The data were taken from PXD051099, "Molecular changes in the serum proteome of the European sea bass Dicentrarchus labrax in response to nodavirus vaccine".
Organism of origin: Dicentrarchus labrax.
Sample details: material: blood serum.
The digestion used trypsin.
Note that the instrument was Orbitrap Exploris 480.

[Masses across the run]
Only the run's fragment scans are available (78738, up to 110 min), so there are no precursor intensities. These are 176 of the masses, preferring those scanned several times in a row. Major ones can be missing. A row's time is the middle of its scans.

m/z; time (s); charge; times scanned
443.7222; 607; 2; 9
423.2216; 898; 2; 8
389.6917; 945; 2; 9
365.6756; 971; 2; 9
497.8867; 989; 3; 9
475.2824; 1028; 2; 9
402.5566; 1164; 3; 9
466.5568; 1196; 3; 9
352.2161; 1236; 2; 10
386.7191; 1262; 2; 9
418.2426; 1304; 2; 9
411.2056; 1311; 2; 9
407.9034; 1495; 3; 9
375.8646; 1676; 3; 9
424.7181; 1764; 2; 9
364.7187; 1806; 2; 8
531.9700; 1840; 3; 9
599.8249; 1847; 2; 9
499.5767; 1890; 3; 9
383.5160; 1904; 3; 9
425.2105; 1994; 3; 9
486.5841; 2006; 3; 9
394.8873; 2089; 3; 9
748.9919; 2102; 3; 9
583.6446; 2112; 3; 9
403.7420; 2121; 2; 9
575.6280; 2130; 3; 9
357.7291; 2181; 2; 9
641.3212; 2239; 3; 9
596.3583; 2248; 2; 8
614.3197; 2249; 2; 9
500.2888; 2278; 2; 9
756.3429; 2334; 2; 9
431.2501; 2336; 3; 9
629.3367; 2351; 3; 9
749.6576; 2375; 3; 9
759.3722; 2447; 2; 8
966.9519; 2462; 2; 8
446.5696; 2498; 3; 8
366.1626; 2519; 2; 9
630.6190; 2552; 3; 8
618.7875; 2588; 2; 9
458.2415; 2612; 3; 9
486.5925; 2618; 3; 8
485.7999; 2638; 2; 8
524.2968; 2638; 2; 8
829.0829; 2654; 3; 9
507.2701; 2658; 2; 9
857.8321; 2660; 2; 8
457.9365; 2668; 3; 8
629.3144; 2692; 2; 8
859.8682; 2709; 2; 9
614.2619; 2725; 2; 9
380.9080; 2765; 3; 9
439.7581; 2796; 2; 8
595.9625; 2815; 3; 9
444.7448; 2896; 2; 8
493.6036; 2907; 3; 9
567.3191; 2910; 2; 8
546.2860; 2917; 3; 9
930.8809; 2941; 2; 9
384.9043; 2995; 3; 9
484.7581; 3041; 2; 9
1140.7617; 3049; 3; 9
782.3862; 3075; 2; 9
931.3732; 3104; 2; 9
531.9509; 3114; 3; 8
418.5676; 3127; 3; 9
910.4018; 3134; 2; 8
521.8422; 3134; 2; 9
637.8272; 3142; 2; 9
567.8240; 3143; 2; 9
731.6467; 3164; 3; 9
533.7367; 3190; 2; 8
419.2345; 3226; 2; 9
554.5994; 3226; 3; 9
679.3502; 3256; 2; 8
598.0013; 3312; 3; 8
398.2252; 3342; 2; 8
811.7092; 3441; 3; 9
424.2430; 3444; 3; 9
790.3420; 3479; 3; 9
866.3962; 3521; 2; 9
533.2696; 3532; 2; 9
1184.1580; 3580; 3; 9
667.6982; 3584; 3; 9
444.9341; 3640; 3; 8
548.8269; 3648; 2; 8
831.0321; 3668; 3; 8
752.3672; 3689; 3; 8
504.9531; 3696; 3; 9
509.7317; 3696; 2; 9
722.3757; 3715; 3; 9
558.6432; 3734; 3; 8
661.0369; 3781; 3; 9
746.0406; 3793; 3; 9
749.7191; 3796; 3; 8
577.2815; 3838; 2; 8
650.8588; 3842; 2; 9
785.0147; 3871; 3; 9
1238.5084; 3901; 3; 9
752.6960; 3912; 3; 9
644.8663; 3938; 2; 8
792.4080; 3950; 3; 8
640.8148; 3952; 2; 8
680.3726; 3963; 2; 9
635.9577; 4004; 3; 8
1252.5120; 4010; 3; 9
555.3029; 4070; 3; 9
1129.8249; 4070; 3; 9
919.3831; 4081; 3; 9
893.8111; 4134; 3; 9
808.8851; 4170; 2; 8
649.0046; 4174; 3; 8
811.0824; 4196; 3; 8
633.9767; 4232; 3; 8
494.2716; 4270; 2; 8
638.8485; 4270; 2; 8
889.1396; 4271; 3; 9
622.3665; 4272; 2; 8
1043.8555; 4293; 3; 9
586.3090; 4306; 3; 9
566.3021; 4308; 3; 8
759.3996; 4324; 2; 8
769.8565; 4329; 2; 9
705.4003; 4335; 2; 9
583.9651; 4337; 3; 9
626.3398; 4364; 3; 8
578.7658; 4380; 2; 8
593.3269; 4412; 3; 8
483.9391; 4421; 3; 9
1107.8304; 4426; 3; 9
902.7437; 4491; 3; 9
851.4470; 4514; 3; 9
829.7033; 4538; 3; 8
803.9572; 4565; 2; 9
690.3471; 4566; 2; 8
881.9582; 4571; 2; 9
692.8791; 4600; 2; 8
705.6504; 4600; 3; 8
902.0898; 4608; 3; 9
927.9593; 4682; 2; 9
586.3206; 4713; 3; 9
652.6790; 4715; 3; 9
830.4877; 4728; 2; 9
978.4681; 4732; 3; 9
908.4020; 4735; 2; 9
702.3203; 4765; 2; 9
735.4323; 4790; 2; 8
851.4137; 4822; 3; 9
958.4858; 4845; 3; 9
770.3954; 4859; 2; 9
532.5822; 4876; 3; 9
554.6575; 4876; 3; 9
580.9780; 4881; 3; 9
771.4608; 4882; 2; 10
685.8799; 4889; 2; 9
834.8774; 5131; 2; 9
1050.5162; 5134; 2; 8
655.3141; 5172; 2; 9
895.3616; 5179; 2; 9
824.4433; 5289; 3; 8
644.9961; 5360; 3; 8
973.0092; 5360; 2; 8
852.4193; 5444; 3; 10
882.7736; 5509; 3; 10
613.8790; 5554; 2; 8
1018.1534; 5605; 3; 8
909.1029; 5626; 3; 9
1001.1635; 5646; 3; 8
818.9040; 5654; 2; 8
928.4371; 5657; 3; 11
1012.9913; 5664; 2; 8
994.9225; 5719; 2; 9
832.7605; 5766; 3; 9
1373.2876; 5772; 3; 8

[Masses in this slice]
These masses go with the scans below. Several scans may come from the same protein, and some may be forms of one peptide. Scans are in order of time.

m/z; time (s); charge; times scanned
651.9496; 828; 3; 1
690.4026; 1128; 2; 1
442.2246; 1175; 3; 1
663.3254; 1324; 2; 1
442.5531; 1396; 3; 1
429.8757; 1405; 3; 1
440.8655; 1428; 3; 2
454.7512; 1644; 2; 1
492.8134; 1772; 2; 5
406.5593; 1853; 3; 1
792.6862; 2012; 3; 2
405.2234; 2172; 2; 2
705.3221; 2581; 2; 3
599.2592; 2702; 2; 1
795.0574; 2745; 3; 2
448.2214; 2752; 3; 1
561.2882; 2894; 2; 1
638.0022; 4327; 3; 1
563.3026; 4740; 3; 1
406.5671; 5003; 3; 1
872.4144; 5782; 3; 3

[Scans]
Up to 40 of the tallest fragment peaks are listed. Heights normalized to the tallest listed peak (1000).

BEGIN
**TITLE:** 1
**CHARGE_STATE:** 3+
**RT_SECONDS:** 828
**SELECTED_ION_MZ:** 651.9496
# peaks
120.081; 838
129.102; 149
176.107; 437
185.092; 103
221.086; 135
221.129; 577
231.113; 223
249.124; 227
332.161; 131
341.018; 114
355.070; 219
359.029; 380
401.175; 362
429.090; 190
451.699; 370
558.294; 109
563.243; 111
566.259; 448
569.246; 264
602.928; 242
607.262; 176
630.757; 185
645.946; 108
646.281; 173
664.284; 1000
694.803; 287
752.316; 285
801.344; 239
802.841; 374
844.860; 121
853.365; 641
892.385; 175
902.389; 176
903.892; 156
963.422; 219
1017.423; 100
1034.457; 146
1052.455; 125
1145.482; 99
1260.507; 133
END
ID: FTTTDKDQDTHGSNC[+57.0215]AR
Estimated probability: 0.99
Protein: Fibrinogen C-terminal domain-containing protein (LOC127373807, A0A8C4H4H1)
Labelled peaks:
* 664.284 = y6
* 120.081 = immonium F
* 853.365 = y15²⁺
* 221.129 = a2
* 802.841 = y14²⁺
* 451.699 = y8²⁺
* 401.175 = y7²⁺
* 694.803 = y12²⁺
* 752.316 = y13²⁺
* 569.246 = y15³⁺
* 602.928 = y16³⁺
* 801.344 = y7
* 249.124 = b2
* 231.113 = b2-H2O
* 630.757 = y11²⁺
* 902.389 = y8
* 607.262 = y5
* 646.281 = precursor-NH3³⁺
* 903.892 = y16²⁺
* 1260.507 = y11
* 332.161 = b3-H2O
* 1052.455 = b9
* 645.946 = precursor-H2O³⁺
* 1017.423 = y9
* 1145.482 = y10

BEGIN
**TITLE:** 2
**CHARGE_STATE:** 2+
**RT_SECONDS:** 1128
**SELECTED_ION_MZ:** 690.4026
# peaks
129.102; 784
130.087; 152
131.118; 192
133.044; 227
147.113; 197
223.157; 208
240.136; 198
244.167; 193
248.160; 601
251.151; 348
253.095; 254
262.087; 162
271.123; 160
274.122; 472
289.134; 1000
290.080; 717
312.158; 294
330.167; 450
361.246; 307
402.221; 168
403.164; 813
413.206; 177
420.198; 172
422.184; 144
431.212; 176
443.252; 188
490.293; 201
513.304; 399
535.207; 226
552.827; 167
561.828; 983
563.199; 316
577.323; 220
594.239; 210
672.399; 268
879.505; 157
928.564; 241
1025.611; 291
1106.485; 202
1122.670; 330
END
ID: unidentified

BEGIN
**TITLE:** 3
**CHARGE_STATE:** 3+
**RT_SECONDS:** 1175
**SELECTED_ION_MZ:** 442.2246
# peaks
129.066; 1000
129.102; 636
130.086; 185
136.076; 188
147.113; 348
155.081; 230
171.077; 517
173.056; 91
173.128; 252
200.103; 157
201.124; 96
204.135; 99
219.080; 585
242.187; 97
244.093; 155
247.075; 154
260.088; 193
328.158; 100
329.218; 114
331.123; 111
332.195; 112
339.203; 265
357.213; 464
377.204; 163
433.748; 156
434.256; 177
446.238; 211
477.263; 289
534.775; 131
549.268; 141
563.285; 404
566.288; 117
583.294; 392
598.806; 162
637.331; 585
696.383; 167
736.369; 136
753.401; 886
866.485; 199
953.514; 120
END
ID: GAAGDSLGLHNGQK
Estimated probability: 0.99
Protein: Fibrinogen C-terminal domain-containing protein (LOC127373807, A0A8C4H4H1)
Labelled peaks:
* 129.066 = b2
* 753.401 = y7
* 129.102 = y1-H2O
* 563.285 = y11²⁺
* 583.294 = y5
* 147.113 = y1
* 477.263 = y9²⁺
* 173.128 = internal-SL-CO
* 446.238 = y4
* 866.485 = y8
* 260.088 = internal-GDS
* 130.086 = y1-NH3
* 696.383 = y6
* 377.204 = y7²⁺
* 598.806 = y12²⁺
* 200.103 = b3
* 433.748 = y8²⁺
* 244.093 = internal-AGD
* 736.369 = y7-NH3
* 534.775 = y10²⁺
* 953.514 = y9
* 332.195 = y3
* 331.123 = internal-AGDS
* 201.124 = internal-SL
* 173.056 = internal-GD

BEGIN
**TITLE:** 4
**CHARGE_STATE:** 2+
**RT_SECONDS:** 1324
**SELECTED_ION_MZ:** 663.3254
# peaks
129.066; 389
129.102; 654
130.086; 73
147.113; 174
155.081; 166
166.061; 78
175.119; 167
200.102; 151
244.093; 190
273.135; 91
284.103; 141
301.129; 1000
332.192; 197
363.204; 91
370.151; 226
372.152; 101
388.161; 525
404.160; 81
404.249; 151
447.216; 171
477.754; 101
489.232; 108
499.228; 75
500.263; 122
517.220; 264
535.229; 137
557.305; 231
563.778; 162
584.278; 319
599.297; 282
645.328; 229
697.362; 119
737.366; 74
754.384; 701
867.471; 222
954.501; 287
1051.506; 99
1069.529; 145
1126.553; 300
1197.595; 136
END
Relative to scan 3, this peptide measures about 0.98 Da heavier. Shared peaks include that scan's b2, b3, y1 and y3. Shifted by that mass: scan 3's y4 to 447.216, y5 to 584.278, y6 to 697.362, y7 to 754.384, y8 to 867.471.
ID: GAAGDSLGLHN[+0.9840]GQK
Estimated probability: 0.98
Protein: Fibrinogen C-terminal domain-containing protein (LOC127373807, A0A8C4H4H1)
Labelled peaks:
* 754.384 = y7
* 129.102 = y1-H2O
* 129.066 = b2
* 584.278 = y5
* 1126.553 = y11
* 954.501 = y9
* 599.297 = y12²⁺
* 867.471 = y8
* 332.192 = y3
* 244.093 = internal-AGD
* 147.113 = y1
* 447.216 = y4
* 563.778 = y11²⁺
* 200.102 = b3
* 1069.529 = y10
* 1197.595 = y12
* 697.362 = y6
* 372.152 = b5
* 477.754 = y9²⁺
* 1051.506 = y10-H2O
* 130.086 = y1-NH3

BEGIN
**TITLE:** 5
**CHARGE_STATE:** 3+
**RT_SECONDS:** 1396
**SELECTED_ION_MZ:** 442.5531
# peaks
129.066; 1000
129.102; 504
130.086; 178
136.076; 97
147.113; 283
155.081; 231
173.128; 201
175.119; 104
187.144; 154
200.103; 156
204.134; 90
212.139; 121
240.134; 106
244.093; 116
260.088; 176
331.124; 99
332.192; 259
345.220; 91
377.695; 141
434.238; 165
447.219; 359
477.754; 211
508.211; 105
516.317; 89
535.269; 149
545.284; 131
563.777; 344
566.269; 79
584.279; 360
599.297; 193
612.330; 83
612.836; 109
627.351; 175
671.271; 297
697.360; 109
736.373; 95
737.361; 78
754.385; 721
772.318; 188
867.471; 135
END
The same neutral mass as scan 4, at another charge. Shared peaks include scan 4's y4, y5, y6, y7, y8, y9²⁺, y11²⁺ and y12²⁺.
ID: GAAGDSLGLHN[+0.9840]GQK
Estimated probability: 0.98
Protein: Fibrinogen C-terminal domain-containing protein (LOC127373807, A0A8C4H4H1)
Labelled peaks:
* 129.066 = b2
* 754.385 = y7
* 129.102 = y1-H2O
* 584.279 = y5
* 447.219 = y4
* 563.777 = y11²⁺
* 147.113 = y1
* 332.192 = y3
* 477.754 = y9²⁺
* 599.297 = y12²⁺
* 130.086 = y1-NH3
* 260.088 = internal-GDS
* 434.238 = y8²⁺
* 200.103 = b3
* 535.269 = y10²⁺
* 377.695 = y7²⁺
* 867.471 = y8
* 244.093 = internal-AGD
* 697.360 = y6
* 331.124 = internal-AGDS
* 737.361 = y7-NH3

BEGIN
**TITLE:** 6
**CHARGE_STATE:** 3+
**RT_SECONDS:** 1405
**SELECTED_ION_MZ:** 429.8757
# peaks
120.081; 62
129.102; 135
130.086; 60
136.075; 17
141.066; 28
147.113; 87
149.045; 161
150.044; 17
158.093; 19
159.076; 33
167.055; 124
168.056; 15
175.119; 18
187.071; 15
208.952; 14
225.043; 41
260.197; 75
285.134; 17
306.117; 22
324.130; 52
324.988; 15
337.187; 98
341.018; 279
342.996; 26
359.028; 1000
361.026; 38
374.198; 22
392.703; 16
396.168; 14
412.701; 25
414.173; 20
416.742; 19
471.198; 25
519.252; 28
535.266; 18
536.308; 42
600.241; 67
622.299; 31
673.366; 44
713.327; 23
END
ID: RSTSSFSC[+57.0215]LSR
Estimated probability: 0.70
Protein: Keratin, type II cytoskeletal 2 epidermal (KRT2, P35908, Homo sapiens) (or a close relative), a common contaminant, if the peptide is right
Labelled peaks:
* 120.081 = immonium F
* 622.299 = y5
* 519.252 = b5
* 158.093 = y1-NH3
* 175.119 = y1
* 535.266 = y4
Likely interfering peptide: GEHFELK/2 at m/z 430.22, with y1 147.113, b2 187.071, y2 260.197, b3 324.130, b4 471.198, y4 536.308, b5 600.241, y5 673.366, b6 713.327

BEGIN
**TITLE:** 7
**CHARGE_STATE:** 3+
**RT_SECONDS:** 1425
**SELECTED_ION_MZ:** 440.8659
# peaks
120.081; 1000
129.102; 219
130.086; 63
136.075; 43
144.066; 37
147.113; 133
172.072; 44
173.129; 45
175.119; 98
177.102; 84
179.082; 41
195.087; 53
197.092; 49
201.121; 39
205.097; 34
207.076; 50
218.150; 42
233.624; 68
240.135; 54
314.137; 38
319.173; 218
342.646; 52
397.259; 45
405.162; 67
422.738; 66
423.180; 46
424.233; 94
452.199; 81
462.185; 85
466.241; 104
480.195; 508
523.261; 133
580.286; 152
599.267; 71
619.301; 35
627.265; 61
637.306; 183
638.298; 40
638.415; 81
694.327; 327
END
ID: HGGGGGGFGGGGFGSR
Estimated probability: 0.99
Protein: Keratin, type II cytoskeletal 2 epidermal (KRT2, P35908, Homo sapiens) (or a close relative), a common contaminant
Labelled peaks:
* 120.081 = immonium F
* 480.195 = b7
* 694.327 = y8
* 319.173 = y3
* 637.306 = y7
* 580.286 = y6
* 523.261 = y5
* 466.241 = y4
* 175.119 = y1
* 462.185 = b7-H2O
* 177.102 = internal-GF-CO
* 452.199 = a7
* 599.267 = a8
* 233.624 = y4²⁺
* 405.162 = b6-H2O
* 627.265 = b8
* 195.087 = b2
* 342.646 = b9²⁺
* 172.072 = internal-GGG
* 314.137 = b8²⁺
* 619.301 = y7-H2O
* 205.097 = internal-GF

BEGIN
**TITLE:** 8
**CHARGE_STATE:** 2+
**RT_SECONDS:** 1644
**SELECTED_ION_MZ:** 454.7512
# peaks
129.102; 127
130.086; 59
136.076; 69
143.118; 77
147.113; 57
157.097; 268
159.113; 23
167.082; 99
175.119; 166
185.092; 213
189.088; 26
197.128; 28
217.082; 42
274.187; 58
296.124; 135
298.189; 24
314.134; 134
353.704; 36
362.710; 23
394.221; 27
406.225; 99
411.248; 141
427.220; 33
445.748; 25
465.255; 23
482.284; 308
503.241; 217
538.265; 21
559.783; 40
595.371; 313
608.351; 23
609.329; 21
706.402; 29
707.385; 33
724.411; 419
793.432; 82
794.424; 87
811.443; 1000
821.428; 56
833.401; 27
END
ID: TGIEHPVR
Estimated probability: 0.70
Protein: Transmembrane 9 superfamily member (tm9sf2, A0A8C4IDL5), if the peptide is right
Labelled peaks:
* 175.119 = y1
* 274.187 = y2
* 445.748 = precursor-H2O²⁺
* 538.265 = b5

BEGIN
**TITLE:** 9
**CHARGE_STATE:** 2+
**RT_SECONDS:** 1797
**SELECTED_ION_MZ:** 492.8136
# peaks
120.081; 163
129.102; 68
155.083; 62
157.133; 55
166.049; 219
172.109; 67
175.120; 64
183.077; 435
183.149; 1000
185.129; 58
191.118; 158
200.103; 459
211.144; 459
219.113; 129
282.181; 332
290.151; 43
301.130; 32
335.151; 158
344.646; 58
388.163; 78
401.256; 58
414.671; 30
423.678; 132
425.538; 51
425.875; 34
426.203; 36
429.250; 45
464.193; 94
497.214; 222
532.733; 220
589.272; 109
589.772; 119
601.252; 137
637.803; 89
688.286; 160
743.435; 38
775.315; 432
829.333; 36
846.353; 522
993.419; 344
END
ID: not identified
Seems to contain ions of: AQPLAFASSHEC[+57.0215]R/3 at m/z 491.90, with y1 175.120, b2 200.103, y2 335.151, y3 464.193, y4 601.252, y5 688.286, y6 775.315, y7 846.353, y8 993.419

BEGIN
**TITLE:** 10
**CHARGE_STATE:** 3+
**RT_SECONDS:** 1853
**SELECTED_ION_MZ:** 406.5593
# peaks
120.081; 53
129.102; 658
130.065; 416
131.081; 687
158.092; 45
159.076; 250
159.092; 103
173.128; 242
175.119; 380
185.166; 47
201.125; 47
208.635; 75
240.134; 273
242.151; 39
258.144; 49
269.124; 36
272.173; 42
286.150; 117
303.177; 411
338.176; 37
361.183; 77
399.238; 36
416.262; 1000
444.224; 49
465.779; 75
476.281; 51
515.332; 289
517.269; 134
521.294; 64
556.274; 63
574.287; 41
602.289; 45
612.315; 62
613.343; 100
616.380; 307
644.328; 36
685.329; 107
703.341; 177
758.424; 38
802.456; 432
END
ID: SAEKWTVIQR
Estimated probability: 0.99
Protein: Fibrinogen C-terminal domain-containing protein (LOC127373807, A0A8C4H4H1)
Labelled peaks:
* 416.262 = y3
* 131.081 = a2
* 802.456 = y6
* 303.177 = y2
* 175.119 = y1
* 616.380 = y5
* 515.332 = y4
* 240.134 = internal-EK-H2O
* 159.076 = b2
* 173.128 = internal-TV-CO
* 703.341 = b6
* 286.150 = y2-NH3
* 685.329 = b6-H2O
* 159.092 = immonium W
* 208.635 = y3²⁺
* 465.779 = y7²⁺
* 521.294 = y8-H2O²⁺
* 444.224 = internal-EKW
* 258.144 = internal-EK
* 201.125 = internal-TV
* 158.092 = y1-NH3
* 602.289 = b5
* 242.151 = internal-IQ
* 399.238 = y3-NH3

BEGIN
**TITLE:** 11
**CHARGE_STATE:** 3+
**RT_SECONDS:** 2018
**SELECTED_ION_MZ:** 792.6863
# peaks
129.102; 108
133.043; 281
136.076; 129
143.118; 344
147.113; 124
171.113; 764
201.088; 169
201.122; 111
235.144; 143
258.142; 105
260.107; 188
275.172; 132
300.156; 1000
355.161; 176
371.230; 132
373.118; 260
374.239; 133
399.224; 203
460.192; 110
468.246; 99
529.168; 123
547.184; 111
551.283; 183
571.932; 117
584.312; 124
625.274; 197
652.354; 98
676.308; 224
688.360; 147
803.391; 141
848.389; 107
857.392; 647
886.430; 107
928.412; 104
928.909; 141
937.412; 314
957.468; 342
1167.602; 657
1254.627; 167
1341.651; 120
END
ID: unknown

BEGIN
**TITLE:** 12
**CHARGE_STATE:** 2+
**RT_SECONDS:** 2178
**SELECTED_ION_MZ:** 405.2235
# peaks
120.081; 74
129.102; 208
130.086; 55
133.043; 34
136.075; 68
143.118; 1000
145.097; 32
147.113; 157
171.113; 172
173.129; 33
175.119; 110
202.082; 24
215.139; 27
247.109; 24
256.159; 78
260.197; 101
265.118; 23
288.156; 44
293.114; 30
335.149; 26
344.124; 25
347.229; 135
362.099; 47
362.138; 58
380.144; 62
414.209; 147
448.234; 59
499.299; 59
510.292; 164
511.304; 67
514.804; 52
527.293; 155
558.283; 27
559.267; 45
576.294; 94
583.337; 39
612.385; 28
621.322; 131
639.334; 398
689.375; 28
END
ID: GLEYSLK
Estimated probability: 0.99
Protein: Fibrinogen C-terminal domain-containing protein (LOC127373807, A0A8C4H4H1)
Labelled peaks:
* 143.118 = a2
* 639.334 = y5
* 129.102 = y1-H2O
* 171.113 = b2
* 510.292 = y4
* 147.113 = y1
* 347.229 = y3
* 621.322 = y5-H2O
* 260.197 = y2
* 136.075 = immonium Y
* 380.144 = internal-EYS
* 130.086 = y1-NH3
* 293.114 = internal-EY
* 265.118 = internal-EY-CO

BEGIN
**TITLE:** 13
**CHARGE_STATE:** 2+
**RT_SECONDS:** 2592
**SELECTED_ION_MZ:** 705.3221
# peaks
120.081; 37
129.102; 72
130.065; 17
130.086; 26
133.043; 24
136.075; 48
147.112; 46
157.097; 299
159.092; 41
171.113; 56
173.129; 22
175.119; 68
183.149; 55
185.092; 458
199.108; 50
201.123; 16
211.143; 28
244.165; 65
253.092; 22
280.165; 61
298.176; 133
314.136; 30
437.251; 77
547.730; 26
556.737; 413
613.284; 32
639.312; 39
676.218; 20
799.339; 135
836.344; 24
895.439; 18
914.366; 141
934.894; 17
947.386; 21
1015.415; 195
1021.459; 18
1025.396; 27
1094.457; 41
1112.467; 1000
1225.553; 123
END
ID: SPLPTDC[+57.0215]SDVYR
Estimated probability: 0.99
Protein: Fibrinogen C-terminal domain-containing protein (LOC127373807, A0A8C4H4H1)
Labelled peaks:
* 1112.467 = y9
* 185.092 = b2
* 556.737 = y9²⁺
* 157.097 = a2
* 1015.415 = y8
* 914.366 = y7
* 799.339 = y6
* 298.176 = b3
* 1225.553 = y10
* 437.251 = y3
* 175.119 = y1
* 280.165 = b3-H2O
* 171.113 = internal-PT-CO
* 183.149 = internal-PL-CO
* 199.108 = internal-PT
* 136.075 = immonium Y
* 1094.457 = y9-H2O
* 639.312 = y5
* 613.284 = y10²⁺
* 314.136 = internal-PTD
* 211.143 = internal-PL
* 547.730 = y9-H2O²⁺
* 133.043 = immonium C(cam)

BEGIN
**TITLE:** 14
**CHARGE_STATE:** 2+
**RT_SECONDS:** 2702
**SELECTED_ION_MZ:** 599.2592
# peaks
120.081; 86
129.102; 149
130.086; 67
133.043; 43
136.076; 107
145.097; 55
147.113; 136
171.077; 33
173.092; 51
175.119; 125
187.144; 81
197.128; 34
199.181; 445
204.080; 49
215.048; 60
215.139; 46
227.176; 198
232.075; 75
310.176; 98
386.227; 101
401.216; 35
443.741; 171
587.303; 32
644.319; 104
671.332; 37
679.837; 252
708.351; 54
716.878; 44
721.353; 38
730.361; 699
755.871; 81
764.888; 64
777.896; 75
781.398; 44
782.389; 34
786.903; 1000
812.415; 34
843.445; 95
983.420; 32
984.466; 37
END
ID: VDMEDFEGQK
Estimated probability: 0.60
Protein: Fibrinogen C-terminal domain-containing protein (LOC127373807, A0A8C4H4H1), if the peptide is right
Labelled peaks:
* 129.102 = y1-H2O
* 147.113 = y1
* 120.081 = immonium F
* 130.086 = y1-NH3
* 983.420 = y8

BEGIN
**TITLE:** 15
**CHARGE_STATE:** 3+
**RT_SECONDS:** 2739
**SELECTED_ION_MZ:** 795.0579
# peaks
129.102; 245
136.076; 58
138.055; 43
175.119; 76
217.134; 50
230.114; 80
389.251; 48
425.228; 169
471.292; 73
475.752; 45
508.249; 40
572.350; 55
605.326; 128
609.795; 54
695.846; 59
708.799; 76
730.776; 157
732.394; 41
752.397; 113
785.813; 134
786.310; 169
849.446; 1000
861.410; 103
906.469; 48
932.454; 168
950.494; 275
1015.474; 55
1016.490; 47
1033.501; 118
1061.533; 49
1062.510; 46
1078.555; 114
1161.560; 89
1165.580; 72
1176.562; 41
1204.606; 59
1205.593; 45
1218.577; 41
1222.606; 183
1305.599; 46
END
ID: KVGSVTC[+57.0215]EATQGSQTPFSETLR
Estimated probability: 0.75
Labelled peaks:
* 849.446 = y7
* 950.494 = y8
* 1222.606 = y11
* 425.228 = y7²⁺
* 932.454 = b9
* 605.326 = y5
* 1033.501 = b10
* 1078.555 = y9
* 752.397 = y6
* 861.410 = b8
* 1161.560 = b11
* 230.114 = internal-TQ
* 175.119 = y1
* 471.292 = b5
* 1165.580 = y10
* 1204.606 = y11-H2O
* 609.795 = b12²⁺
* 1061.533 = y9-NH3
* 389.251 = y3
* 1305.599 = b13
* 1205.593 = y11-NH3
* 475.752 = y8²⁺
* 1218.577 = b12
* 508.249 = b10-H2O²⁺

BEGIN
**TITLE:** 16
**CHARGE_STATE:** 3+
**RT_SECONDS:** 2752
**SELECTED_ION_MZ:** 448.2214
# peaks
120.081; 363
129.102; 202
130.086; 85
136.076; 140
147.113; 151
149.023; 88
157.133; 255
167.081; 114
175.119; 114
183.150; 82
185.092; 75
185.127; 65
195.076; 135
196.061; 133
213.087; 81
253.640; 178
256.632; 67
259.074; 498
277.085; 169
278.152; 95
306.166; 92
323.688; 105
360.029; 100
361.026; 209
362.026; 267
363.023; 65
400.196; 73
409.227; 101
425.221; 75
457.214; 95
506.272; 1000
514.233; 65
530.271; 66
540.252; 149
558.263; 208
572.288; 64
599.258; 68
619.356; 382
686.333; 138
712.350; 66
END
ID: RQDGTVNFFMK
Estimated probability: 0.90
Protein: Fibrinogen C-terminal domain-containing protein (LOC127373807, A0A8C4H4H1)
Labelled peaks:
* 120.081 = immonium F
* 558.263 = b5
* 129.102 = y1-H2O
* 147.113 = y1
* 540.252 = b5-H2O
* 686.333 = y5
* 278.152 = y2
* 457.214 = b4
* 130.086 = y1-NH3
* 425.221 = y3
* 400.196 = b3
* 530.271 = a5
* 572.288 = y4

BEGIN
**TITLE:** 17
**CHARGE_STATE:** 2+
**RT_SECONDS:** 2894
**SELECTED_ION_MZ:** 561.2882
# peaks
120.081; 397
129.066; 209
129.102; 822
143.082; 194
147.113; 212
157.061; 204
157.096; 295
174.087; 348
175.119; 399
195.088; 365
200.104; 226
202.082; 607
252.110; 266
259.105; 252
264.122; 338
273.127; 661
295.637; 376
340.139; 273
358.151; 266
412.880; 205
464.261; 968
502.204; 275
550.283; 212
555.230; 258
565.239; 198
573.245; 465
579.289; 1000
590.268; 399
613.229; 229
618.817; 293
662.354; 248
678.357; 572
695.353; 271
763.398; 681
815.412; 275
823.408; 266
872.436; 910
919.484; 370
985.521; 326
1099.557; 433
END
ID: AAGVQWNTFK
Estimated probability: 0.85
Protein: Fibrinogen C-terminal domain-containing protein (LOC127373807, A0A8C4H4H1)
Labelled peaks:
* 129.102 = y1-H2O
* 120.081 = immonium F
* 695.353 = y5
* 823.408 = y6
* 200.104 = b3
* 147.113 = y1
* 143.082 = b2
Likely interfering peptide: NSGVTWDTLK/2 at m/z 560.79, with b2 202.082, b3 259.105, y5 662.354, y6 763.398, y8 919.484

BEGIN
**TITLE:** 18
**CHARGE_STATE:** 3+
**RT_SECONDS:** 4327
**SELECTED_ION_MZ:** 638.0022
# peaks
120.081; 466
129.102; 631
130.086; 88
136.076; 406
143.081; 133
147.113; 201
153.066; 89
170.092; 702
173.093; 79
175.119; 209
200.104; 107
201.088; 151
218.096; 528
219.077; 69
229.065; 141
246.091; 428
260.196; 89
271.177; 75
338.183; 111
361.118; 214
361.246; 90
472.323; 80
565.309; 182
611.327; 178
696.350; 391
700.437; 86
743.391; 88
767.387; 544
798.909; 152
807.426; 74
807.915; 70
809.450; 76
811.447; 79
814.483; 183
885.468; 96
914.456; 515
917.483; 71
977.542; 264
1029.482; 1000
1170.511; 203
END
Compared with scan 17, the neutral mass is about 790.42 Da heavier. The peaks in common include scan 17's b2, b3 and y1.
ID: AAGVQWNTFKGLEYSLK
Estimated probability: 0.90
Protein: Fibrinogen C-terminal domain-containing protein (LOC127373807, A0A8C4H4H1)
Labelled peaks:
* 129.102 = y1-H2O
* 120.081 = immonium F
* 136.076 = immonium Y
* 147.113 = y1
* 798.909 = y13-NH3²⁺
* 143.081 = b2
* 200.104 = b3
* 885.468 = y15²⁺
* 260.196 = y2
* 130.086 = y1-NH3
* 743.391 = y12²⁺
* 809.450 = y7
* 807.426 = y13²⁺
Likely interfering peptide: NMDFAMNLYR/2 at m/z 637.79, with y1 175.119, b2 246.091, y2 338.183, b3 361.118, y4 565.309, y5 696.350, y6 767.387, y7 914.456, y8 1029.482

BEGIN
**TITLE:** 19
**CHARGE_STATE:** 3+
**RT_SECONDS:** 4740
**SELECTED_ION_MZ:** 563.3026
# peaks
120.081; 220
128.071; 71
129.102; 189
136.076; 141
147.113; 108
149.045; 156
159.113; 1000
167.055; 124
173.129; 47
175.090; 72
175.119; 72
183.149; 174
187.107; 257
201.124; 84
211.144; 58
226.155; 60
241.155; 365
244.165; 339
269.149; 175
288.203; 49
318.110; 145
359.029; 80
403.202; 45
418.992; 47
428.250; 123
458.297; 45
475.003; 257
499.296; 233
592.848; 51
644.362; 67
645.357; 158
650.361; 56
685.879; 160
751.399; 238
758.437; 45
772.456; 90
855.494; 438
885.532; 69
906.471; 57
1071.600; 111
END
ID: not identified

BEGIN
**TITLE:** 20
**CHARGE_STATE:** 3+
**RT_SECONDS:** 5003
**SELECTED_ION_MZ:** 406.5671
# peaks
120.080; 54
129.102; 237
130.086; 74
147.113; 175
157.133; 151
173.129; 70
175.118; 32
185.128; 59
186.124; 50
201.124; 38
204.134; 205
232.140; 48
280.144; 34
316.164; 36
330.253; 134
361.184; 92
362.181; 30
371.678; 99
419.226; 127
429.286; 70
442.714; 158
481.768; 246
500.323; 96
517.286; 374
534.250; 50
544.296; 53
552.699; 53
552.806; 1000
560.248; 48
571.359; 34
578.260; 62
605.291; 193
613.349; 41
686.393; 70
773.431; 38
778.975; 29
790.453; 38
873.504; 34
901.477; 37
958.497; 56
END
ID: not identified

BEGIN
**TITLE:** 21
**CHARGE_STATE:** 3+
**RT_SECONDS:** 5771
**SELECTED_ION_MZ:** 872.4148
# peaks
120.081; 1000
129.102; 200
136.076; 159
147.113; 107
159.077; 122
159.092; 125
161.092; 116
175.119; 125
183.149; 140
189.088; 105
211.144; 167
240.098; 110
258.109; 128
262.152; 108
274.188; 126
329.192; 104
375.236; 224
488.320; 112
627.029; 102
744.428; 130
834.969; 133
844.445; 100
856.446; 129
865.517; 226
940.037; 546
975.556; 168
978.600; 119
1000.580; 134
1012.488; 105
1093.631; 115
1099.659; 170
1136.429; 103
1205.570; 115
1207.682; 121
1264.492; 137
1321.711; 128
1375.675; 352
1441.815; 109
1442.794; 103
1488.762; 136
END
ID: TGFGSAAGEYWLGLETMHLMTQSK
Estimated probability: 0.90
Protein: Fibrinogen C-terminal domain-containing protein (LOC127373807, A0A8C4H4H1)
Labelled peaks:
* 120.081 = immonium F
* 1375.675 = y12
* 129.102 = y1-H2O
* 136.076 = immonium Y
* 1488.762 = y13
* 258.109 = internal-AGE
* 159.092 = immonium W
* 159.077 = b2
* 1205.570 = y10
* 240.098 = internal-AGE-H2O
* 147.113 = y1
* 1012.488 = y17²⁺

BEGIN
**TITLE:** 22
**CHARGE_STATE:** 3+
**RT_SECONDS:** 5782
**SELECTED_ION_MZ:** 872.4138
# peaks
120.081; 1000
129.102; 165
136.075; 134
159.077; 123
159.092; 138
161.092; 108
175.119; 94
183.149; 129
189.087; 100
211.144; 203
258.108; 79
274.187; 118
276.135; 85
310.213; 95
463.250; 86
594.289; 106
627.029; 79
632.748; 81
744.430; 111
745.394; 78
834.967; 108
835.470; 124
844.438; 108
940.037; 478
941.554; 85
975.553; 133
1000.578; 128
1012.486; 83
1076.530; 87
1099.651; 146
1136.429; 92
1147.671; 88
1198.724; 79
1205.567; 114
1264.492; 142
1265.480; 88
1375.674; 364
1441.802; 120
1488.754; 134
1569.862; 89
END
The same precursor as scan 21 and at about the same time. Recurring here: that scan's b2, y10, y12, y13 and y17²⁺.
ID: TGFGSAAGEYWLGLETMHLMTQSK
Estimated probability: 0.90
Protein: Fibrinogen C-terminal domain-containing protein (LOC127373807, A0A8C4H4H1)
Labelled peaks:
* 120.081 = immonium F
* 1375.674 = y12
* 129.102 = y1-H2O
* 159.092 = immonium W
* 136.075 = immonium Y
* 1488.754 = y13
* 159.077 = b2
* 1205.567 = y10
* 844.438 = y7
* 594.289 = y5
* 1076.530 = y9
* 463.250 = y4
* 1012.486 = y17²⁺
* 258.108 = internal-AGE

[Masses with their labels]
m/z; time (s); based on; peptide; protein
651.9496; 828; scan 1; FTTTDKDQDTHGSNC[+57.0215]AR; Fibrinogen C-terminal domain-containing protein (A0A8C4H4H1)
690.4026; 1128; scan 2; unknown; -
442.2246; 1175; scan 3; GAAGDSLGLHNGQK; Fibrinogen C-terminal domain-containing protein (A0A8C4H4H1)
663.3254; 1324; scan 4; GAAGDSLGLHN[+0.9840]GQK; Fibrinogen C-terminal domain-containing protein (A0A8C4H4H1)
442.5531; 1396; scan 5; GAAGDSLGLHN[+0.9840]GQK; Fibrinogen C-terminal domain-containing protein (A0A8C4H4H1)
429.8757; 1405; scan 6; RSTSSFSC[+57.0215]LSR (uncertain); KRT2 of Homo sapiens (or a close relative), a contaminant, if the peptide is right
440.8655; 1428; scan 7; HGGGGGGFGGGGFGSR; KRT2 of Homo sapiens (or a close relative), a contaminant
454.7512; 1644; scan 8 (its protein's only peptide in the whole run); TGIEHPVR (uncertain); tm9sf2, if the peptide is right (rests on one peptide)
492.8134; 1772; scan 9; unknown; -
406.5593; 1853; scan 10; SAEKWTVIQR; Fibrinogen C-terminal domain-containing protein (A0A8C4H4H1)
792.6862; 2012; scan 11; unknown; -
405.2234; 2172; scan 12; GLEYSLK; Fibrinogen C-terminal domain-containing protein (A0A8C4H4H1)
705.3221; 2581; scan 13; SPLPTDC[+57.0215]SDVYR; Fibrinogen C-terminal domain-containing protein (A0A8C4H4H1)
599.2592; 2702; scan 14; VDMEDFEGQK (uncertain); Fibrinogen C-terminal domain-containing protein (A0A8C4H4H1), if the peptide is right
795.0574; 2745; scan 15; KVGSVTC[+57.0215]EATQGSQTPFSETLR (uncertain); -
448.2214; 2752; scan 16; RQDGTVNFFMK; Fibrinogen C-terminal domain-containing protein (A0A8C4H4H1)
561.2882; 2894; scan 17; AAGVQWNTFK; Fibrinogen C-terminal domain-containing protein (A0A8C4H4H1)
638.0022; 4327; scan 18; AAGVQWNTFKGLEYSLK; Fibrinogen C-terminal domain-containing protein (A0A8C4H4H1)
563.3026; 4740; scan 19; unknown; -
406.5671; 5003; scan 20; unknown; -
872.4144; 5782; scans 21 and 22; TGFGSAAGEYWLGLETMHLMTQSK; Fibrinogen C-terminal domain-containing protein (A0A8C4H4H1)

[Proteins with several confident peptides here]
- Scans 1, 3, 4, 5, 10, 12, 13, 16, 17, 18, 21 and 22: 9 peptides of Fibrinogen C-terminal domain-containing protein (LOC127373807, A0A8C4H4H1). These scans cover residues 18-29, 63-83, 89-112, 154-184 and 212-228 of its 239 residues. Scan 14 may belong here too.